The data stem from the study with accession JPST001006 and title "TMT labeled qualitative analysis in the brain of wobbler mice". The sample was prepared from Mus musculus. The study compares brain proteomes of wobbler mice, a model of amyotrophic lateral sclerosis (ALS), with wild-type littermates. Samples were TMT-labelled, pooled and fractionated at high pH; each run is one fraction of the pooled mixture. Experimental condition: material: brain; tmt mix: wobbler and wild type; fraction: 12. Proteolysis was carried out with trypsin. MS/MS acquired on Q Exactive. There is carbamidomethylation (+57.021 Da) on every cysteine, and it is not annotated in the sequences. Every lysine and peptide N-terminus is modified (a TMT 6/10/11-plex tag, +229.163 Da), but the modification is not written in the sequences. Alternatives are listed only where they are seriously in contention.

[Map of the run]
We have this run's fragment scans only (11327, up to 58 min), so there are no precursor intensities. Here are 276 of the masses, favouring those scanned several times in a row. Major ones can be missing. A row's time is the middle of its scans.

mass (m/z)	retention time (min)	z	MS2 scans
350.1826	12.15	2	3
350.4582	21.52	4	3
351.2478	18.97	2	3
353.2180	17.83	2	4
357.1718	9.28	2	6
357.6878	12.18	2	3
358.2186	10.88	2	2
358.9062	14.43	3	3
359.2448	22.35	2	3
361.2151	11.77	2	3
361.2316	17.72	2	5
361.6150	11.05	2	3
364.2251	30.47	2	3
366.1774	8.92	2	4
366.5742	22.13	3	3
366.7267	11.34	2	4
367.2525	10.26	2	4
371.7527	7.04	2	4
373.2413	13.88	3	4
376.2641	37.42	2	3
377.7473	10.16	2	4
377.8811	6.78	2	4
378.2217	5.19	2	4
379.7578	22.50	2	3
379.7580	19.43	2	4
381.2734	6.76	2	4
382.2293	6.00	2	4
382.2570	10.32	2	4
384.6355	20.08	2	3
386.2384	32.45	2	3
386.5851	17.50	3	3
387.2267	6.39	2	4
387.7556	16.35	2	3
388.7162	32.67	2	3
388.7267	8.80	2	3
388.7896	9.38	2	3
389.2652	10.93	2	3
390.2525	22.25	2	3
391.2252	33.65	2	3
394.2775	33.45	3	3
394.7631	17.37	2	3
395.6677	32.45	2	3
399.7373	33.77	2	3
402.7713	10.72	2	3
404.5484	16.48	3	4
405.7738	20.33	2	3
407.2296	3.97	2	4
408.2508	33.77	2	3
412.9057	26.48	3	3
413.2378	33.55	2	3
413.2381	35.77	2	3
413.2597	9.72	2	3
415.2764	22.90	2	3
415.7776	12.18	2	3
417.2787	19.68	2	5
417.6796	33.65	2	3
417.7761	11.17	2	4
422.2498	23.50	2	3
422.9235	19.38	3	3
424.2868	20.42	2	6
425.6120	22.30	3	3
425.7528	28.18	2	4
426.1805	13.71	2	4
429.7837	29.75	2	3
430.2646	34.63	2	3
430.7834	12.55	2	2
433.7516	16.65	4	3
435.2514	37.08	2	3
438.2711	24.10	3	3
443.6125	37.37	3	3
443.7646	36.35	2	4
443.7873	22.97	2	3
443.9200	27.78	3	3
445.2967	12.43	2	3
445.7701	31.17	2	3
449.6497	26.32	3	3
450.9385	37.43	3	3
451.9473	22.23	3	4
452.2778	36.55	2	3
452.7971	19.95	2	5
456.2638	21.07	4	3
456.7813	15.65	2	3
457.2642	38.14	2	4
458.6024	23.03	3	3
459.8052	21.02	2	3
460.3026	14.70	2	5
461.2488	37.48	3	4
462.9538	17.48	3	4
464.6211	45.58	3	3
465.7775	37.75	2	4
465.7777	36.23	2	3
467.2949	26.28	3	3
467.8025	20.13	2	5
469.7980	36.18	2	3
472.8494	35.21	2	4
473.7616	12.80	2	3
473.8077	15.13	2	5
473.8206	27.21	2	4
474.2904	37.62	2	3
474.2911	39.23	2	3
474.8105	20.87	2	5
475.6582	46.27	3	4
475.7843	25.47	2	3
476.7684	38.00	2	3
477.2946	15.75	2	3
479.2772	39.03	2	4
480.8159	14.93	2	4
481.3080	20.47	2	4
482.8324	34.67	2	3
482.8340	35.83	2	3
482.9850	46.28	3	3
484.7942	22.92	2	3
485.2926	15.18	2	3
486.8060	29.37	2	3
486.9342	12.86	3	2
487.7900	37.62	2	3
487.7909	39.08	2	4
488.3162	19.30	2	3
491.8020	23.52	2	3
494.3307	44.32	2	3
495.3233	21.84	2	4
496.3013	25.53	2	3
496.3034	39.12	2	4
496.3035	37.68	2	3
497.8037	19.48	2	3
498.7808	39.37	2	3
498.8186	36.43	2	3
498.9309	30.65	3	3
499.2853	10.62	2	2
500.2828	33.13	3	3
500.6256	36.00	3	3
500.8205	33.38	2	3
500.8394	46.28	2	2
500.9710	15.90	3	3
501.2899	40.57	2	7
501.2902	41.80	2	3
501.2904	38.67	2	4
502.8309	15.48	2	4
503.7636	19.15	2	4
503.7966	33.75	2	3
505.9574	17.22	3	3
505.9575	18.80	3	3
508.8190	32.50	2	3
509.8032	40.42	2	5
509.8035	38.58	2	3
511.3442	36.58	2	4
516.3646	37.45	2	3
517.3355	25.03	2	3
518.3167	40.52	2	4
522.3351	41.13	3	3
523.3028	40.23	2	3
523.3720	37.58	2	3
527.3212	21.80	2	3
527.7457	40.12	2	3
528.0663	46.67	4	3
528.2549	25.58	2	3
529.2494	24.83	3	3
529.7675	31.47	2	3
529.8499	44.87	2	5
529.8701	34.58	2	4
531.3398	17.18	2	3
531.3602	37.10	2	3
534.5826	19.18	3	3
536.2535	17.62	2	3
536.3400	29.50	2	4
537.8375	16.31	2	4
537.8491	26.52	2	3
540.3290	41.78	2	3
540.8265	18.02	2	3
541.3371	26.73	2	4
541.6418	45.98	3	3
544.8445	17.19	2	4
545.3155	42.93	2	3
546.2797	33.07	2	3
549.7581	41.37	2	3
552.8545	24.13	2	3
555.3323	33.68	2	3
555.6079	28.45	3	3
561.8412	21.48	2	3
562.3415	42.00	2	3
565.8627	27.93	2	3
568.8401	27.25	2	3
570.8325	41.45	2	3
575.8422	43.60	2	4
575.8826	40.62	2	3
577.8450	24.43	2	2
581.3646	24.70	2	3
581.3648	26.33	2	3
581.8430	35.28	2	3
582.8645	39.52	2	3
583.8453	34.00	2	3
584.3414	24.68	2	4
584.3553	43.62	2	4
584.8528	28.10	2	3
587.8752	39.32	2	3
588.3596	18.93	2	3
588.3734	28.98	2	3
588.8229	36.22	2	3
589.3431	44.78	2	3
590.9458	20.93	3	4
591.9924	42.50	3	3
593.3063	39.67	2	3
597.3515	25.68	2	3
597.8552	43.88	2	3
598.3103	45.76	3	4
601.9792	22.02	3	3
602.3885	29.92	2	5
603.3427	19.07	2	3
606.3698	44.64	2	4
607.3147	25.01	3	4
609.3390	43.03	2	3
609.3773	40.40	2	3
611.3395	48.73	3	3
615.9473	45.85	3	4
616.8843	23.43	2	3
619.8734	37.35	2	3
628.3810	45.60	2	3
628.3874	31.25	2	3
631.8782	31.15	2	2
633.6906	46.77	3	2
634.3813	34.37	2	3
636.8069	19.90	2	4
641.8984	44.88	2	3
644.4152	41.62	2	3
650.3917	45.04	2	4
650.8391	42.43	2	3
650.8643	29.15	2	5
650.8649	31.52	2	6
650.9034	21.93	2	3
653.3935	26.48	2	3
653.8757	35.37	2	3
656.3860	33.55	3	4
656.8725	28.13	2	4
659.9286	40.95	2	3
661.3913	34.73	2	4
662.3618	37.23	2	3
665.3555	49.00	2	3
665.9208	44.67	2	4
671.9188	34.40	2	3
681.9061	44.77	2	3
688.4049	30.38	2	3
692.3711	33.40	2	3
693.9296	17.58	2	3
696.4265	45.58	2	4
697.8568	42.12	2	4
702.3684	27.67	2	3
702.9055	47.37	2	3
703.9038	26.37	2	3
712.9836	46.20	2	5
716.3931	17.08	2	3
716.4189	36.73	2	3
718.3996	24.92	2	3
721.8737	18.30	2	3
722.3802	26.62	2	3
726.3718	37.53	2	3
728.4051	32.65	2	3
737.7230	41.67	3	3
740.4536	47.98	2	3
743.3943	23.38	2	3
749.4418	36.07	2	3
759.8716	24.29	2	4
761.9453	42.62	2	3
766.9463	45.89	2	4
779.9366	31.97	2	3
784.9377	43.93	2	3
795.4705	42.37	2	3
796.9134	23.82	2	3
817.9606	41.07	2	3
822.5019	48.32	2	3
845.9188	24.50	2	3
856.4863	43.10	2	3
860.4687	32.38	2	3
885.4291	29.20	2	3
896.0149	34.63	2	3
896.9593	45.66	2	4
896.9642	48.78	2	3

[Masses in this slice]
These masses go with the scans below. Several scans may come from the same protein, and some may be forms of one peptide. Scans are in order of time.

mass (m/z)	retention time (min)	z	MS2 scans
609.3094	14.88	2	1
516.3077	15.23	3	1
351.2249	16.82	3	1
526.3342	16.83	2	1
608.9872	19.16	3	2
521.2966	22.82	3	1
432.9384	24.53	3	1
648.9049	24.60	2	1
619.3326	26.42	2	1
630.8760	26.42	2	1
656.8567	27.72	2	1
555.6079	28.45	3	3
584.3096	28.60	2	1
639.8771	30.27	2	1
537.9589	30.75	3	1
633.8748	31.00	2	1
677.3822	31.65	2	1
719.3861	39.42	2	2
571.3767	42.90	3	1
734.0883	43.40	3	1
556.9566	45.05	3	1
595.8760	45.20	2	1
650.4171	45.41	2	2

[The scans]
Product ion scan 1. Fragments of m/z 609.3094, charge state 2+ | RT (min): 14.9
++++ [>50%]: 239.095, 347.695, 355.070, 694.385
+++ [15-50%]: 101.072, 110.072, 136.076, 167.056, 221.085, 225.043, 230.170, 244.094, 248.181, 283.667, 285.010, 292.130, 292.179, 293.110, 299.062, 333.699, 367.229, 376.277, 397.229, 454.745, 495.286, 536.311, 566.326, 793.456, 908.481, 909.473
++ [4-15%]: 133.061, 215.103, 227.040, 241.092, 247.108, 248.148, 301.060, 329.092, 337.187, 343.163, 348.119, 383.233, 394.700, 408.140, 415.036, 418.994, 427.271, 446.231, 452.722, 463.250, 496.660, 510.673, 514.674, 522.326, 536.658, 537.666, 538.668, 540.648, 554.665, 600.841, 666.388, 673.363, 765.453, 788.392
Hits:
1. HQAQVDQY, very likely
Fragment assignments:
immonium Q 101.072
immonium H 110.072
immonium Y 136.076
tag ion 230.170
y2-H2O 292.130
y2-NH3 293.110
int. QVD 343.163
b4++ 347.695
b1 367.229
b5++ 397.229
y3-NH3 408.140
b6-NH3++ 446.231
b6++ 454.745
b2 495.286
b3 566.326
a4 666.388
b4 694.385
a5 765.453
b5 793.456
b6 908.481

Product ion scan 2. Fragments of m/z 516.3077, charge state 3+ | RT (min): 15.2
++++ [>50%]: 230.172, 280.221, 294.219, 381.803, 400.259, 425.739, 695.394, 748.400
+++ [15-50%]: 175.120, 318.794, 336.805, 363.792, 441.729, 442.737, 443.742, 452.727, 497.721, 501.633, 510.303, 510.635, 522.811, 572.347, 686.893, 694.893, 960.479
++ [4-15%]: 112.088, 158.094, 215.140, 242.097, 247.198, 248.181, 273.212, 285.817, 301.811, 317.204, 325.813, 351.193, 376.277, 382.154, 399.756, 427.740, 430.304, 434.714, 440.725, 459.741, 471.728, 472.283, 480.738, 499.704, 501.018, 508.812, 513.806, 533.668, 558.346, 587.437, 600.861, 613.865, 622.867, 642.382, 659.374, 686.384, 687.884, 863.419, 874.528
Hits:
1. KPDGSTVTQR, very likely
Fragment assignments:
immonium R-NH3 112.088
y1-NH3 158.094
y1 175.120
tag ion 230.172
b1++ 294.219
b3++ 400.259
b5++ 472.283
y9++ 480.738
prec-H2O+++ 510.303
prec-NH3+++ 510.635
b6-H2O++ 513.806
b6++ 522.811
b7++ 572.347
b1 587.437
b8-H2O++ 613.865
b8++ 622.867
b9++ 686.893
y7 748.400
y8 863.419
y9 960.479

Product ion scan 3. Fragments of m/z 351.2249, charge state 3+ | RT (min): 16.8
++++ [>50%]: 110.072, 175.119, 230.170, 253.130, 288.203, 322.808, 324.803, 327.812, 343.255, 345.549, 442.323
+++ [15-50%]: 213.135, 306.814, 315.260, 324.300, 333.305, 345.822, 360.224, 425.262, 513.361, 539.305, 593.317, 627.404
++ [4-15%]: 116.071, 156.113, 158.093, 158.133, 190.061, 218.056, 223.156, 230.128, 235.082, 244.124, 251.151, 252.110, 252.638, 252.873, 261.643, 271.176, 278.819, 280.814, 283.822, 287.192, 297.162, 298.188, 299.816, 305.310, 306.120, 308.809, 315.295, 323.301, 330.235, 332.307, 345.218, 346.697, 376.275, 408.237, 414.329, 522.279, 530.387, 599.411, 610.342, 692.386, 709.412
Hits:
1. IVANHIR, near certain
Fragment assignments:
immonium H 110.072
y1-NH3 158.093
y1 175.119
y3++ 213.135
int. HI-CO 223.156
tag ion 230.170
int. HI 251.151
int. NH 252.110
y4-NH3++ 261.643
y2-NH3 271.176
y2 288.203
y5-NH3++ 297.162
a1 315.260
b1 343.255
prec-H2O+++ 345.218
prec-NH3+++ 345.549
y6-NH3++ 346.697
y3-NH3 408.237
a2 414.329
y3 425.262
b2 442.323
b3 513.361
y4-NH3 522.279
y4 539.305
y5-NH3 593.317
a4 599.411
y5 610.342
b4 627.404
y6-NH3 692.386
y6 709.412

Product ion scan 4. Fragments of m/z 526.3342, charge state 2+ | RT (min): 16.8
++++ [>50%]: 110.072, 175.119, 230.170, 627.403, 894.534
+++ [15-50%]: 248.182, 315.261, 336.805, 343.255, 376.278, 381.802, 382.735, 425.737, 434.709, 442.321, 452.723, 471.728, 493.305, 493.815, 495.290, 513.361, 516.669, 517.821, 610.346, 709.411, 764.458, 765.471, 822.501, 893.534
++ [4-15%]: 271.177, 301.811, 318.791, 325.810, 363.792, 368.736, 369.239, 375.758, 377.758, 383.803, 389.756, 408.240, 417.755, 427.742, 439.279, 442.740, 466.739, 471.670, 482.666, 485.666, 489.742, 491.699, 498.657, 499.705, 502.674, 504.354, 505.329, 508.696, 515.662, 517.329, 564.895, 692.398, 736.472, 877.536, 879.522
The same neutral mass as scan 3, at another charge and at about the same time. Recurring here: scan 3's b1, b2, b3, b4, y1, y5 and y6.
Hits:
1. IVANHIR, very likely
Fragment assignments:
immonium H 110.072
y1 175.119
tag ion 230.170
y2-NH3 271.177
a1 315.261
b1 343.255
b5++ 382.735
y3-NH3 408.240
b6++ 439.279
b2 442.321
b3 513.361
prec-H2O++ 517.329
prec-NH3++ 517.821
y5 610.346
b4 627.403
y6 709.411
a5 736.472
b5 764.458
b6 877.536

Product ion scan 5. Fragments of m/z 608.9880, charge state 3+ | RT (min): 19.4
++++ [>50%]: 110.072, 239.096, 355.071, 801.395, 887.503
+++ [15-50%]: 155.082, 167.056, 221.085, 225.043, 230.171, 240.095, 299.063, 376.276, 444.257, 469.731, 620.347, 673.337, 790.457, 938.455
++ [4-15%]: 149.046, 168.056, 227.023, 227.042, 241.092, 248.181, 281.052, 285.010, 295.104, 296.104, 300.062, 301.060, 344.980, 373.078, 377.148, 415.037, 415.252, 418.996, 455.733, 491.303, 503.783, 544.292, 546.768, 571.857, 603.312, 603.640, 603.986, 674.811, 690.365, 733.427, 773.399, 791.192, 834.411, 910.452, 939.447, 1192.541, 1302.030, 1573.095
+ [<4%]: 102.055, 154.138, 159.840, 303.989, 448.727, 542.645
Hits:
1. GQEEQHPGLEDK, near certain
Fragment assignments:
immonium E 102.055
immonium H 110.072
int. PG 155.082
tag ion 230.171
y1 376.276
b2 415.252
y6++ 444.257
b6++ 469.731
y2 491.303
y7-H2O++ 503.783
b3 544.292
b8++ 546.768
b9++ 603.312
y3 620.347
b4 673.337
y4 733.427
a5 773.399
y5 790.457
b5 801.395
y6 887.503
b6 938.455

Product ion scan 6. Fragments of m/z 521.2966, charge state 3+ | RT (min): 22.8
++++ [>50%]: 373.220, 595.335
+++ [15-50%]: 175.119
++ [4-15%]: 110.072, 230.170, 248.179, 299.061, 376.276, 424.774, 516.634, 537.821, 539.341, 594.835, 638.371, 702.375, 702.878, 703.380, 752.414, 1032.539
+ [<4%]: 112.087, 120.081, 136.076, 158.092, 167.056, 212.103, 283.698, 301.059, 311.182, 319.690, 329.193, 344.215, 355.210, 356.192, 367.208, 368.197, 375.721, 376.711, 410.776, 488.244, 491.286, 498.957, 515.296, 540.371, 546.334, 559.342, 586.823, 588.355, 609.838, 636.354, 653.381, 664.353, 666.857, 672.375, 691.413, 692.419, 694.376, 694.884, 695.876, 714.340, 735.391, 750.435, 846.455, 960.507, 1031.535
Hits:
1. NFKPEDPTR, near certain
Fragment assignments:
immonium R-NH3 112.087
immonium F 120.081
y1-NH3 158.092
y1 175.119
tag ion 230.170
b1 344.215
y3-H2O 355.210
y3-NH3 356.192
y3 373.220
b3++ 424.774
y4 488.244
b2 491.286
prec-H2O+++ 515.296
b5++ 537.821
b6-NH3++ 586.823
b6++ 595.335
y8++ 609.838
y6 714.340

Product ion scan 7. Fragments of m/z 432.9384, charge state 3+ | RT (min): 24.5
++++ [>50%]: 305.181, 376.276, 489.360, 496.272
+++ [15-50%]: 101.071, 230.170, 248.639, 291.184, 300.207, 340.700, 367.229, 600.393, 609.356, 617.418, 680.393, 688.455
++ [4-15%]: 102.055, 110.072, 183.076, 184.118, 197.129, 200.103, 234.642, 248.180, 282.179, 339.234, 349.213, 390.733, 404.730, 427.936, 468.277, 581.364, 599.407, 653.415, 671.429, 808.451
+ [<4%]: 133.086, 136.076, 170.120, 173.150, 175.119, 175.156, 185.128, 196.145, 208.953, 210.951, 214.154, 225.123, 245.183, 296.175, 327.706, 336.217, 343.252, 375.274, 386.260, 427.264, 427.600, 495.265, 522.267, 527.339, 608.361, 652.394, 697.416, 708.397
Hits:
1. HELAQLK, near certain
Fragment assignments:
immonium Q 101.071
immonium E 102.055
immonium H 110.072
b1++ 184.118
int. LA 185.128
int. AQ 200.103
tag ion 230.170
y2++ 245.183
b2++ 248.639
b3-H2O++ 296.175
b3++ 305.181
y4-NH3++ 336.217
a1 339.234
b4++ 340.700
b1 367.229
y1 376.276
b5++ 404.730
prec-NH3+++ 427.264
prec-NH3+++ iso1 427.600
a2 468.277
y2 489.360
b2 496.272
a3 581.364
y3-H2O 599.407
y3-NH3 600.393
b3 609.356
y3 617.418
a4 652.394
y4-NH3 671.429
b4 680.393
y4 688.455
b5 808.451

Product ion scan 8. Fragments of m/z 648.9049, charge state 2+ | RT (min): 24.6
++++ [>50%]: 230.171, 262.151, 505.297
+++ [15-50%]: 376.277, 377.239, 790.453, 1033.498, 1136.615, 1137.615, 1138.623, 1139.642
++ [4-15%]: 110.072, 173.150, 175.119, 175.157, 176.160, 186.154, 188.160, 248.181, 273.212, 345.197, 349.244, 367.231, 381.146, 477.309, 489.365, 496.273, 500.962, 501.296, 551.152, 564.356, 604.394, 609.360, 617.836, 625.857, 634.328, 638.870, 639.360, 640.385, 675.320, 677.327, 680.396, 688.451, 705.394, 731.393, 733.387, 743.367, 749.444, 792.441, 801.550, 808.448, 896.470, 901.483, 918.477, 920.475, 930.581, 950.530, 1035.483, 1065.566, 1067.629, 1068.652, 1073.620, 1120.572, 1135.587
Same neutral mass as scan 7, in a different charge state and at about the same time. Shared peaks include scan 7's b1, b2, b3, b4, b5, y1, y2 and y4.
Hits:
1. HELAQLK, near certain
Fragment assignments:
immonium H 110.072
tag ion 230.171
b1 367.231
y1 376.277
y2 489.365
b2 496.273
b3 609.360
prec-NH3++ 640.385
b4 680.396
y4 688.451
b5-H2O 790.453
y5 801.550
b5 808.448
y6 930.581

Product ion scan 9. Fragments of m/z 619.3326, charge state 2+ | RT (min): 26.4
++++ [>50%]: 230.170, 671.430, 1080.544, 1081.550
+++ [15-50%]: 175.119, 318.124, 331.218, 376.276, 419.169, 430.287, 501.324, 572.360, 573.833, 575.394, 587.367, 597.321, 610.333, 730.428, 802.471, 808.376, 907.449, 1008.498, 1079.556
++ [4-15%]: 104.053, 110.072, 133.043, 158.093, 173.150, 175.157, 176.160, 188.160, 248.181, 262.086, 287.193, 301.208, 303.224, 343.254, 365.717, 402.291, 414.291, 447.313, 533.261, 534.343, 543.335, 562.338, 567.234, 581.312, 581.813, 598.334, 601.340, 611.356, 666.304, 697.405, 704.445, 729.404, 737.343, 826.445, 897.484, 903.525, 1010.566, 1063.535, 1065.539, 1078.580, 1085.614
Hits:
1. TVAAVMTCR, near certain
Fragment assignments:
immonium M 104.053
immonium C(cam) 133.043
y1-NH3 158.093
y1 175.119
tag ion 230.170
a1 303.224
y2-NH3 318.124
b1 331.218
a2 402.291
y3-NH3 419.169
b2 430.287
b3 501.324
y4 567.234
b4 572.360
prec-H2O++ 610.333
y5 666.304
b5 671.430
y6 737.343
b6 802.471
y7 808.376
b7 903.525
y8 907.449

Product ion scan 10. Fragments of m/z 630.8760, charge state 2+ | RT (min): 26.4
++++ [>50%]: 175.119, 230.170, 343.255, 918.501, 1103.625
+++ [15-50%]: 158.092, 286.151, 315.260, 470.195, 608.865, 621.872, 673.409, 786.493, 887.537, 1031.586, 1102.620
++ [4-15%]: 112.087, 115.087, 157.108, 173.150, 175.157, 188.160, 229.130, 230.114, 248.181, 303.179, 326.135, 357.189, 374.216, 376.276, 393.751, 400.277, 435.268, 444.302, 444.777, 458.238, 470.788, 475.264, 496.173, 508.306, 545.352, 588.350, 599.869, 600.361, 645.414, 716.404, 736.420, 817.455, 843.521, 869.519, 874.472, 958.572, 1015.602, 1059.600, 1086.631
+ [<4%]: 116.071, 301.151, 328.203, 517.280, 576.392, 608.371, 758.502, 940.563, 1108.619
Hits:
1. ITTQITAGAR, near certain
Fragment assignments:
immonium R-NH3 112.087
y1-H2O 157.108
y1-NH3 158.092
y1 175.119
y2-NH3 229.130
int. TQ 230.114
tag ion 230.170
y3-NH3 286.151
int. TAGA 301.151
y3 303.179
a1 315.260
b1 343.255
y4-NH3 357.189
y4 374.216
b2 444.302
y5-NH3 458.238
y5 475.264
b3 545.352
y6 588.350
prec-H2O++ 621.872
a4 645.414
b4 673.409
y7 716.404
a5 758.502
b5 786.493
y8 817.455
b6-H2O 869.519
b6 887.537
y9 918.501
b7-H2O 940.563
b7 958.572
b8 1015.602
b9 1086.631

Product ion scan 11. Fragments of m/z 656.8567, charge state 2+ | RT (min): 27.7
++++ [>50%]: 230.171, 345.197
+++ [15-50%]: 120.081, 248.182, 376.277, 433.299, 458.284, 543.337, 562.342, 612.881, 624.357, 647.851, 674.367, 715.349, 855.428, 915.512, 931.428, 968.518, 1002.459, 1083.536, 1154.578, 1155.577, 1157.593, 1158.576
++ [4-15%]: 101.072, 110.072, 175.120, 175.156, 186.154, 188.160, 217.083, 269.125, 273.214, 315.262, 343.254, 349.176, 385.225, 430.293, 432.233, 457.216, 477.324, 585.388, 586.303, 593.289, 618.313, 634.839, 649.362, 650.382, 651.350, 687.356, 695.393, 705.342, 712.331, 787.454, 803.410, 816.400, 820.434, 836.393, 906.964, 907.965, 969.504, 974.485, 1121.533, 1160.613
Hits:
1. DICSMTK, near certain
Fragment assignments:
tag ion 230.171
b1 345.197
y1 376.277
a2 430.293
b2 458.284
y2 477.324
b3 618.313
prec-H2O++ 647.851
y4 695.393
b4 705.342
b5 836.393
y5 855.428
y6 968.518

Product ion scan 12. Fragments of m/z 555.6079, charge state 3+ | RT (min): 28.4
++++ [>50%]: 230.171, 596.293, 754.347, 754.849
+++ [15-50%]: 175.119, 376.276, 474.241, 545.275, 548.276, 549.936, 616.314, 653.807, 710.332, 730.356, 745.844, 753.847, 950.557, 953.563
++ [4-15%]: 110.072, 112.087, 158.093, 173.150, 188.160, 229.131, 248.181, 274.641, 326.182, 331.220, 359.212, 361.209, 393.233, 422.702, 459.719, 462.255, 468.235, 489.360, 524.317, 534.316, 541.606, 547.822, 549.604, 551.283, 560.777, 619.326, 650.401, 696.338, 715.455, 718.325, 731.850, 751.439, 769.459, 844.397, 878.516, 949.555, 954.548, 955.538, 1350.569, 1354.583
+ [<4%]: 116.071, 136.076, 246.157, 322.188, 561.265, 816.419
Hits: no reliable match

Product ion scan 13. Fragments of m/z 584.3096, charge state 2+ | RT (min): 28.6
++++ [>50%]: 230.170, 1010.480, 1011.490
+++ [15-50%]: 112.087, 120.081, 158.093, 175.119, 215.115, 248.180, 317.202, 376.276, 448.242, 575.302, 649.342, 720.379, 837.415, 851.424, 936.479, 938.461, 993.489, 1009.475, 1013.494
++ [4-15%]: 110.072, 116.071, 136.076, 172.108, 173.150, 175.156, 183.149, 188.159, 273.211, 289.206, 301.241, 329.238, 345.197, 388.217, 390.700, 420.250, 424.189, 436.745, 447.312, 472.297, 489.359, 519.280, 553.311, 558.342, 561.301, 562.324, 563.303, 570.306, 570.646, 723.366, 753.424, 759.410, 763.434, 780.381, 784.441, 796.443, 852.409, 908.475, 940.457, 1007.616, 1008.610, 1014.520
Hits:
1. SMAGFGGVGR, near certain
Fragment assignments:
immonium R-NH3 112.087
immonium F 120.081
y1-NH3 158.093
y1 175.119
y2-NH3 215.115
tag ion 230.170
a1 289.206
b1 317.202
a2 420.250
b2 448.242
b3 519.280
prec-H2O++ 575.302
y7 649.342
y8 720.379
b5 723.366
b7 837.415
y9 851.424
b8 936.479

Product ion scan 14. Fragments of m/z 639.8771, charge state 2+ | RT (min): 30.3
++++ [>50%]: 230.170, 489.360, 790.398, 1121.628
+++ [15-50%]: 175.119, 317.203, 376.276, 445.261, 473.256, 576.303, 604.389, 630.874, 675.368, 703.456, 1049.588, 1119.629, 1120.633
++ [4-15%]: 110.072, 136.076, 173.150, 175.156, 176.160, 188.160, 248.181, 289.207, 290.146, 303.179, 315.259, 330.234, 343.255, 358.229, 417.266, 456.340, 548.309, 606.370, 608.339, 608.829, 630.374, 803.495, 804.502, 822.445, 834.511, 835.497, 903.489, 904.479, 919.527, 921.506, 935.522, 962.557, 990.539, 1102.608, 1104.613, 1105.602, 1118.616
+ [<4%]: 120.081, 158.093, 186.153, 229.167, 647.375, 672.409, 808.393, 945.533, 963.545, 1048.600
Hits:
1. SQMVDLK, near certain
Fragment assignments:
tag ion 230.170
a1 289.207
b1 317.203
y1 376.276
a2 417.266
b2 445.261
y2 489.360
a3 548.309
b3 576.303
y3 604.389
prec-H2O++ 630.874
a4 647.375
b4 675.368
y4 703.456
b5 790.398
b6 903.489
y6-NH3 945.533
y6 962.557

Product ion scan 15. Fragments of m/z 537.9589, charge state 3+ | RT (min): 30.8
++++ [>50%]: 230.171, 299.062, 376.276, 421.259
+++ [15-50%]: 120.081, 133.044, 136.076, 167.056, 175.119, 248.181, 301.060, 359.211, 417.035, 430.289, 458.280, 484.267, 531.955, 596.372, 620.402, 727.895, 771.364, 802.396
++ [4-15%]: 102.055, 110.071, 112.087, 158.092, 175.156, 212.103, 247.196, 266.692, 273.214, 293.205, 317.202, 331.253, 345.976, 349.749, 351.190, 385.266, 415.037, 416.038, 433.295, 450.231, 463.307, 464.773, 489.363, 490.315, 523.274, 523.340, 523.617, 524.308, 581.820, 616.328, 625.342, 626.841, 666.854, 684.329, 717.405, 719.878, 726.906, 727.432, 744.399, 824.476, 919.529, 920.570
Hits:
1. RLNLDSFSSTSR, very likely
Fragment assignments:
immonium R-NH3 112.087
immonium F 120.081
y1-NH3 158.092
y1 175.119
tag ion 230.171
b5++ 421.259
y4 450.231
b6++ 464.773
prec-H2O+++ 531.955
b8++ 581.820
b3-NH3 596.372
b9++ 625.342
b10-H2O++ 666.854
y6 684.329
y7 771.364
b5-NH3 824.476

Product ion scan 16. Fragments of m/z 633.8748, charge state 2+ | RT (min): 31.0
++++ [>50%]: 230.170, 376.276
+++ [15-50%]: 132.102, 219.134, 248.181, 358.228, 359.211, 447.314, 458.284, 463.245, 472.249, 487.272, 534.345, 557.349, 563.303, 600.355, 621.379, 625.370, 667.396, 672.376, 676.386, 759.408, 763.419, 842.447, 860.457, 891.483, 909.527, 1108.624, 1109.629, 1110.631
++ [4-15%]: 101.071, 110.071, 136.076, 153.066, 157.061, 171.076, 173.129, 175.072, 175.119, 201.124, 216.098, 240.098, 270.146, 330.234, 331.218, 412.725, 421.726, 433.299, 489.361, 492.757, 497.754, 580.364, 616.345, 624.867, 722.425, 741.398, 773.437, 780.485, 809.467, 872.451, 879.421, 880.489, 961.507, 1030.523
Hits:
1. QEISFGK, near certain
Fragment assignments:
immonium Q 101.071
tag ion 230.170
a1 330.234
b1 358.228
y1 376.276
y2 433.299
b2 487.272
y3 580.364
b3 600.355
prec-H2O++ 624.867
prec-NH3++ 625.370
y4 667.396
y5 780.485
b6 891.483
y6 909.527

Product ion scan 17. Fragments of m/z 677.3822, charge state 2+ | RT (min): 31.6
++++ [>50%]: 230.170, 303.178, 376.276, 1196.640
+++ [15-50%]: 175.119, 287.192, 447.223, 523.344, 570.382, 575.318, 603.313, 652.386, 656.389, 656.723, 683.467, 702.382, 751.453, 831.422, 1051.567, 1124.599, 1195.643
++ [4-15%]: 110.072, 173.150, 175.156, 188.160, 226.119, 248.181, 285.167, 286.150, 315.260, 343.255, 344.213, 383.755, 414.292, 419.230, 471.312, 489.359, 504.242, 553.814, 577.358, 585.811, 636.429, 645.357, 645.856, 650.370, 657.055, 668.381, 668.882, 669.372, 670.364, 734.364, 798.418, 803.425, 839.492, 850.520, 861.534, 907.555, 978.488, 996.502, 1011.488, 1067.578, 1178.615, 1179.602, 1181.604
Hits:
1. GCGVVEFK, near certain
Fragment assignments:
tag ion 230.170
b1 287.192
y1 376.276
a2 419.230
b2 447.223
b3 504.242
y2 523.344
a4 575.318
b4 603.313
y3 652.386
prec-H2O++ 668.381
prec-H2O++ iso1 668.882
b5 702.382
y4 751.453
a6 803.425
b6 831.422
y5 850.520
y6 907.555
b7 978.488
y7 1067.578
Probably co-isolated: AIGVLTSGGDAQGM[Oxidation]NAAVR/3 at m/z 678.36, with y1 175.119, b2 414.292, b3 471.312, b4 570.382, b5 683.467, y7 734.364

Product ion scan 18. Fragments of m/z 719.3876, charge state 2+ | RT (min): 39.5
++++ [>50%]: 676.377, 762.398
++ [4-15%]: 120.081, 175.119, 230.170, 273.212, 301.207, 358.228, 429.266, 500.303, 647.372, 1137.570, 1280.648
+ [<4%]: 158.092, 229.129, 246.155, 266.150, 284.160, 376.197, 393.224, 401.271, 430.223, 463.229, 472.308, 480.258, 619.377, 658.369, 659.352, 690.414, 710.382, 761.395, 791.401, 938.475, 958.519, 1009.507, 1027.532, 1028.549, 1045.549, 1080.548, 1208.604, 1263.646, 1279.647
Hits:
1. AGAAFDPVSFAR, near certain
Fragment assignments:
immonium F 120.081
y1-NH3 158.092
y1 175.119
y2-NH3 229.129
tag ion 230.170
y2 246.155
int. PVS-H2O 266.150
a1 273.212
int. PVS 284.160
b1 301.207
b2 358.228
y3-NH3 376.197
y3 393.224
a3 401.271
b3 429.266
y4-NH3 463.229
a4 472.308
y4 480.258
b4 500.303
a5 619.377
b5 647.372
y6-H2O 658.369
y6-NH3 659.352
y6 676.377
prec-H2O++ 710.382
b6 762.398
y7 791.401
y8 938.475
b8 958.519
y9 1009.507
b9-H2O 1027.532
b9 1045.549
y10 1080.548
y11 1137.570
b11 1263.646

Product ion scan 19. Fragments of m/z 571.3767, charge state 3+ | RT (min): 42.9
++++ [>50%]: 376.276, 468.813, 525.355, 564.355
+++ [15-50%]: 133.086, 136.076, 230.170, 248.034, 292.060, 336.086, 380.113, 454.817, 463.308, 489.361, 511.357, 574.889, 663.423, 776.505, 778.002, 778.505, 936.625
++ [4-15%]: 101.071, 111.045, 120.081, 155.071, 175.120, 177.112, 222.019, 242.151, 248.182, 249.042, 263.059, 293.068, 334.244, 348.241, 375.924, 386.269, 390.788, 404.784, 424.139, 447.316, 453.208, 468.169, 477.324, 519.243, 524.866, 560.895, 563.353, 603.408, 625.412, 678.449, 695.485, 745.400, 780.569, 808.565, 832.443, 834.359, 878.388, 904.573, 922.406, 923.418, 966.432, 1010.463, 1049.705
Hits:
1. RPLVLQLVTSK, near certain
Fragment assignments:
immonium Q 101.071
tag ion 230.170
int. LQ 242.151
b4++ 348.241
y1 376.276
b1 386.269
b5++ 404.784
y2 463.308
b6++ 468.813
b7++ 525.355
y3 564.355
b8++ 574.889
b9++ 625.412
y4 663.423
b4-NH3 678.449
y5 776.505
a5 780.569
b5 808.565
y6 904.573
b6 936.625
b7 1049.705

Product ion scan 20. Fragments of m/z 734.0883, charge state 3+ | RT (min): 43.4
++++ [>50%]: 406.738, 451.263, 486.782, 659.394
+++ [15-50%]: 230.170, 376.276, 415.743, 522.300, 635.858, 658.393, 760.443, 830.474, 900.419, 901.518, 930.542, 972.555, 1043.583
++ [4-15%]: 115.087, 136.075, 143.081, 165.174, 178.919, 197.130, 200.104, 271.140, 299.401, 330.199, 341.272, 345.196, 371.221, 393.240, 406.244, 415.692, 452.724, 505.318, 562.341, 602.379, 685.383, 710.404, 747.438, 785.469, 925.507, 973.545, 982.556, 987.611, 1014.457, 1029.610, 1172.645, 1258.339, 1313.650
Hits:
1. ELSVTAAAAQVGLTPGEK, near certain
Fragment assignments:
tag ion 230.170
int. AAQ 271.140
y4++ 330.199
y1 376.276
y2 505.318
y3 562.341
b4 658.393
y4 659.394
y5 760.443
b6 830.474
b7 901.518
y7 930.542
b8 972.555
y8 1029.610
b9 1043.583

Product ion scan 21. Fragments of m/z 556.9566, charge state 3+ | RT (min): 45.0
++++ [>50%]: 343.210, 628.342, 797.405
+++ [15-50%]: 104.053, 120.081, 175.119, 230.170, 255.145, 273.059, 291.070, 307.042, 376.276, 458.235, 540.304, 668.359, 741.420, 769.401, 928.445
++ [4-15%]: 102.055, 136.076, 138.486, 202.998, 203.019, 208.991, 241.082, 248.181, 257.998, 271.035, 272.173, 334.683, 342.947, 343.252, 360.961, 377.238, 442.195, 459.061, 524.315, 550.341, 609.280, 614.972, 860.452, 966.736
Hits:
1. FYQEMLAVDAPR, near certain
Fragment assignments:
immonium E 102.055
immonium M 104.053
immonium F 120.081
immonium Y 136.076
y1 175.119
tag ion 230.170
y2-NH3 255.145
y2 272.173
y3 343.210
b1 377.238
y4 458.235
b2 540.304
y6 628.342
b3 668.359
y7 741.420
b4 797.405
b5 928.445

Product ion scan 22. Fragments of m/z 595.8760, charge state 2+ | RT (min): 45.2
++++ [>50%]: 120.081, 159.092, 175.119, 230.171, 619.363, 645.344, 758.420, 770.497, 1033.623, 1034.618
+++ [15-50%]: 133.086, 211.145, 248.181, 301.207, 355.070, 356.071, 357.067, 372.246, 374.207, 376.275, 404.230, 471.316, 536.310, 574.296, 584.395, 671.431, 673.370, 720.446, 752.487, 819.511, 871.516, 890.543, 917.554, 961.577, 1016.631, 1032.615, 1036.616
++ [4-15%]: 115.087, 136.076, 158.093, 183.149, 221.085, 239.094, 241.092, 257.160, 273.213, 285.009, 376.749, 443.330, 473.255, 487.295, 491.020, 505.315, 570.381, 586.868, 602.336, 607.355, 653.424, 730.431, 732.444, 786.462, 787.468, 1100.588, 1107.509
Hits:
1. AAVLSVFVR, near certain
Fragment assignments:
immonium F 120.081
y1-NH3 158.093
y1 175.119
tag ion 230.171
y2-NH3 257.160
a1 273.213
b1 301.207
b2 372.246
y3-NH3 404.230
b3 471.316
b4 584.395
prec-H2O++ 586.868
y5 607.355
b5-H2O 653.424
b5 671.431
y6 720.446
b6-H2O 752.487
b6 770.497
y7 819.511
y8 890.543
b7 917.554
b8 1016.631

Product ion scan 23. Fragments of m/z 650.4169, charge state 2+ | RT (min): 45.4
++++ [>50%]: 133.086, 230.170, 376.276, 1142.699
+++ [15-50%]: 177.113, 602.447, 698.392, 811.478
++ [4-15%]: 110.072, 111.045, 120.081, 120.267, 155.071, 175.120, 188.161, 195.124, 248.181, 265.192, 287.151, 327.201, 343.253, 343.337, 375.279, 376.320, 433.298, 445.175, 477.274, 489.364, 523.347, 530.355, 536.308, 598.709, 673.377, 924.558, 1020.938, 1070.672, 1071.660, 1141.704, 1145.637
Hits: unknown

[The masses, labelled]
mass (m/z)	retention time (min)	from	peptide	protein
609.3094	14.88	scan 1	HQAQVDQY	Rtn1
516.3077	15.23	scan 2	KPDGSTVTQR	Pdxk
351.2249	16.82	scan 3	IVANHIR	Dnm3
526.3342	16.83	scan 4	IVANHIR	Dnm3
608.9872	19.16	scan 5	GQEEQHPGLEDK	Rtn1
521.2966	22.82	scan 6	NFKPEDPTR	Dnm3
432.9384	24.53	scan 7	HELAQLK	Hip1r
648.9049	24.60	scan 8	HELAQLK	Hip1r
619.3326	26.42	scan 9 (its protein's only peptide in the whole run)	TVAAVMTCR	Emc1 (rests on one peptide)
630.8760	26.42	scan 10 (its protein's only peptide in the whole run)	ITTQITAGAR	Nrxn1 (rests on one peptide)
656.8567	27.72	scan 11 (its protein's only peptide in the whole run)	DICSMTK	Gramd1b (rests on one peptide)
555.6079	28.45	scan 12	unknown	-
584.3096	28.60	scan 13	SMAGFGGVGR	Myef2
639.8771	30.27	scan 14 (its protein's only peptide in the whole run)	SQMVDLK	Fbxo6 (rests on one peptide)
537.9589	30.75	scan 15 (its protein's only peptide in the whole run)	RLNLDSFSSTSR	Sec16a (rests on one peptide)
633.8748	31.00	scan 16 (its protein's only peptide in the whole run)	QEISFGK	Eomes (or a close relative) (rests on one peptide)
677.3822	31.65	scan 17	GCGVVEFK	Myef2
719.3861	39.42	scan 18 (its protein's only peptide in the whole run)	AGAAFDPVSFAR	Syngr3 (rests on one peptide)
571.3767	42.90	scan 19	RPLVLQLVTSK	Dnm3
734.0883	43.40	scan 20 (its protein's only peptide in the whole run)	ELSVTAAAAQVGLTPGEK	Gprin3 (rests on one peptide)
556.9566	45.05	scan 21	FYQEMLAVDAPR	Ide
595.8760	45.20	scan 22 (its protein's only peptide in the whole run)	AAVLSVFVR	Atrn (rests on one peptide)
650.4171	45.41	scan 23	unknown	-

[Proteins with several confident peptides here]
- Scans 1 and 5: 2 peptides of Reticulon-1 (Rtn1, Q8K0T0). These scans cover residues 207-218 and 746-753 of its 780 residues.
- Scans 3, 4, 6 and 19: 3 peptides of Dynamin-3 (Dnm3, Q8BZ98). These scans cover residues 67-77, 316-324 and 459-465 of its 863 residues.
- Scans 13 and 17: 2 peptides of Myelin expression factor 2 (Myef2, Q8C854). These scans cover residues 133-140 and 382-391 of its 591 residues.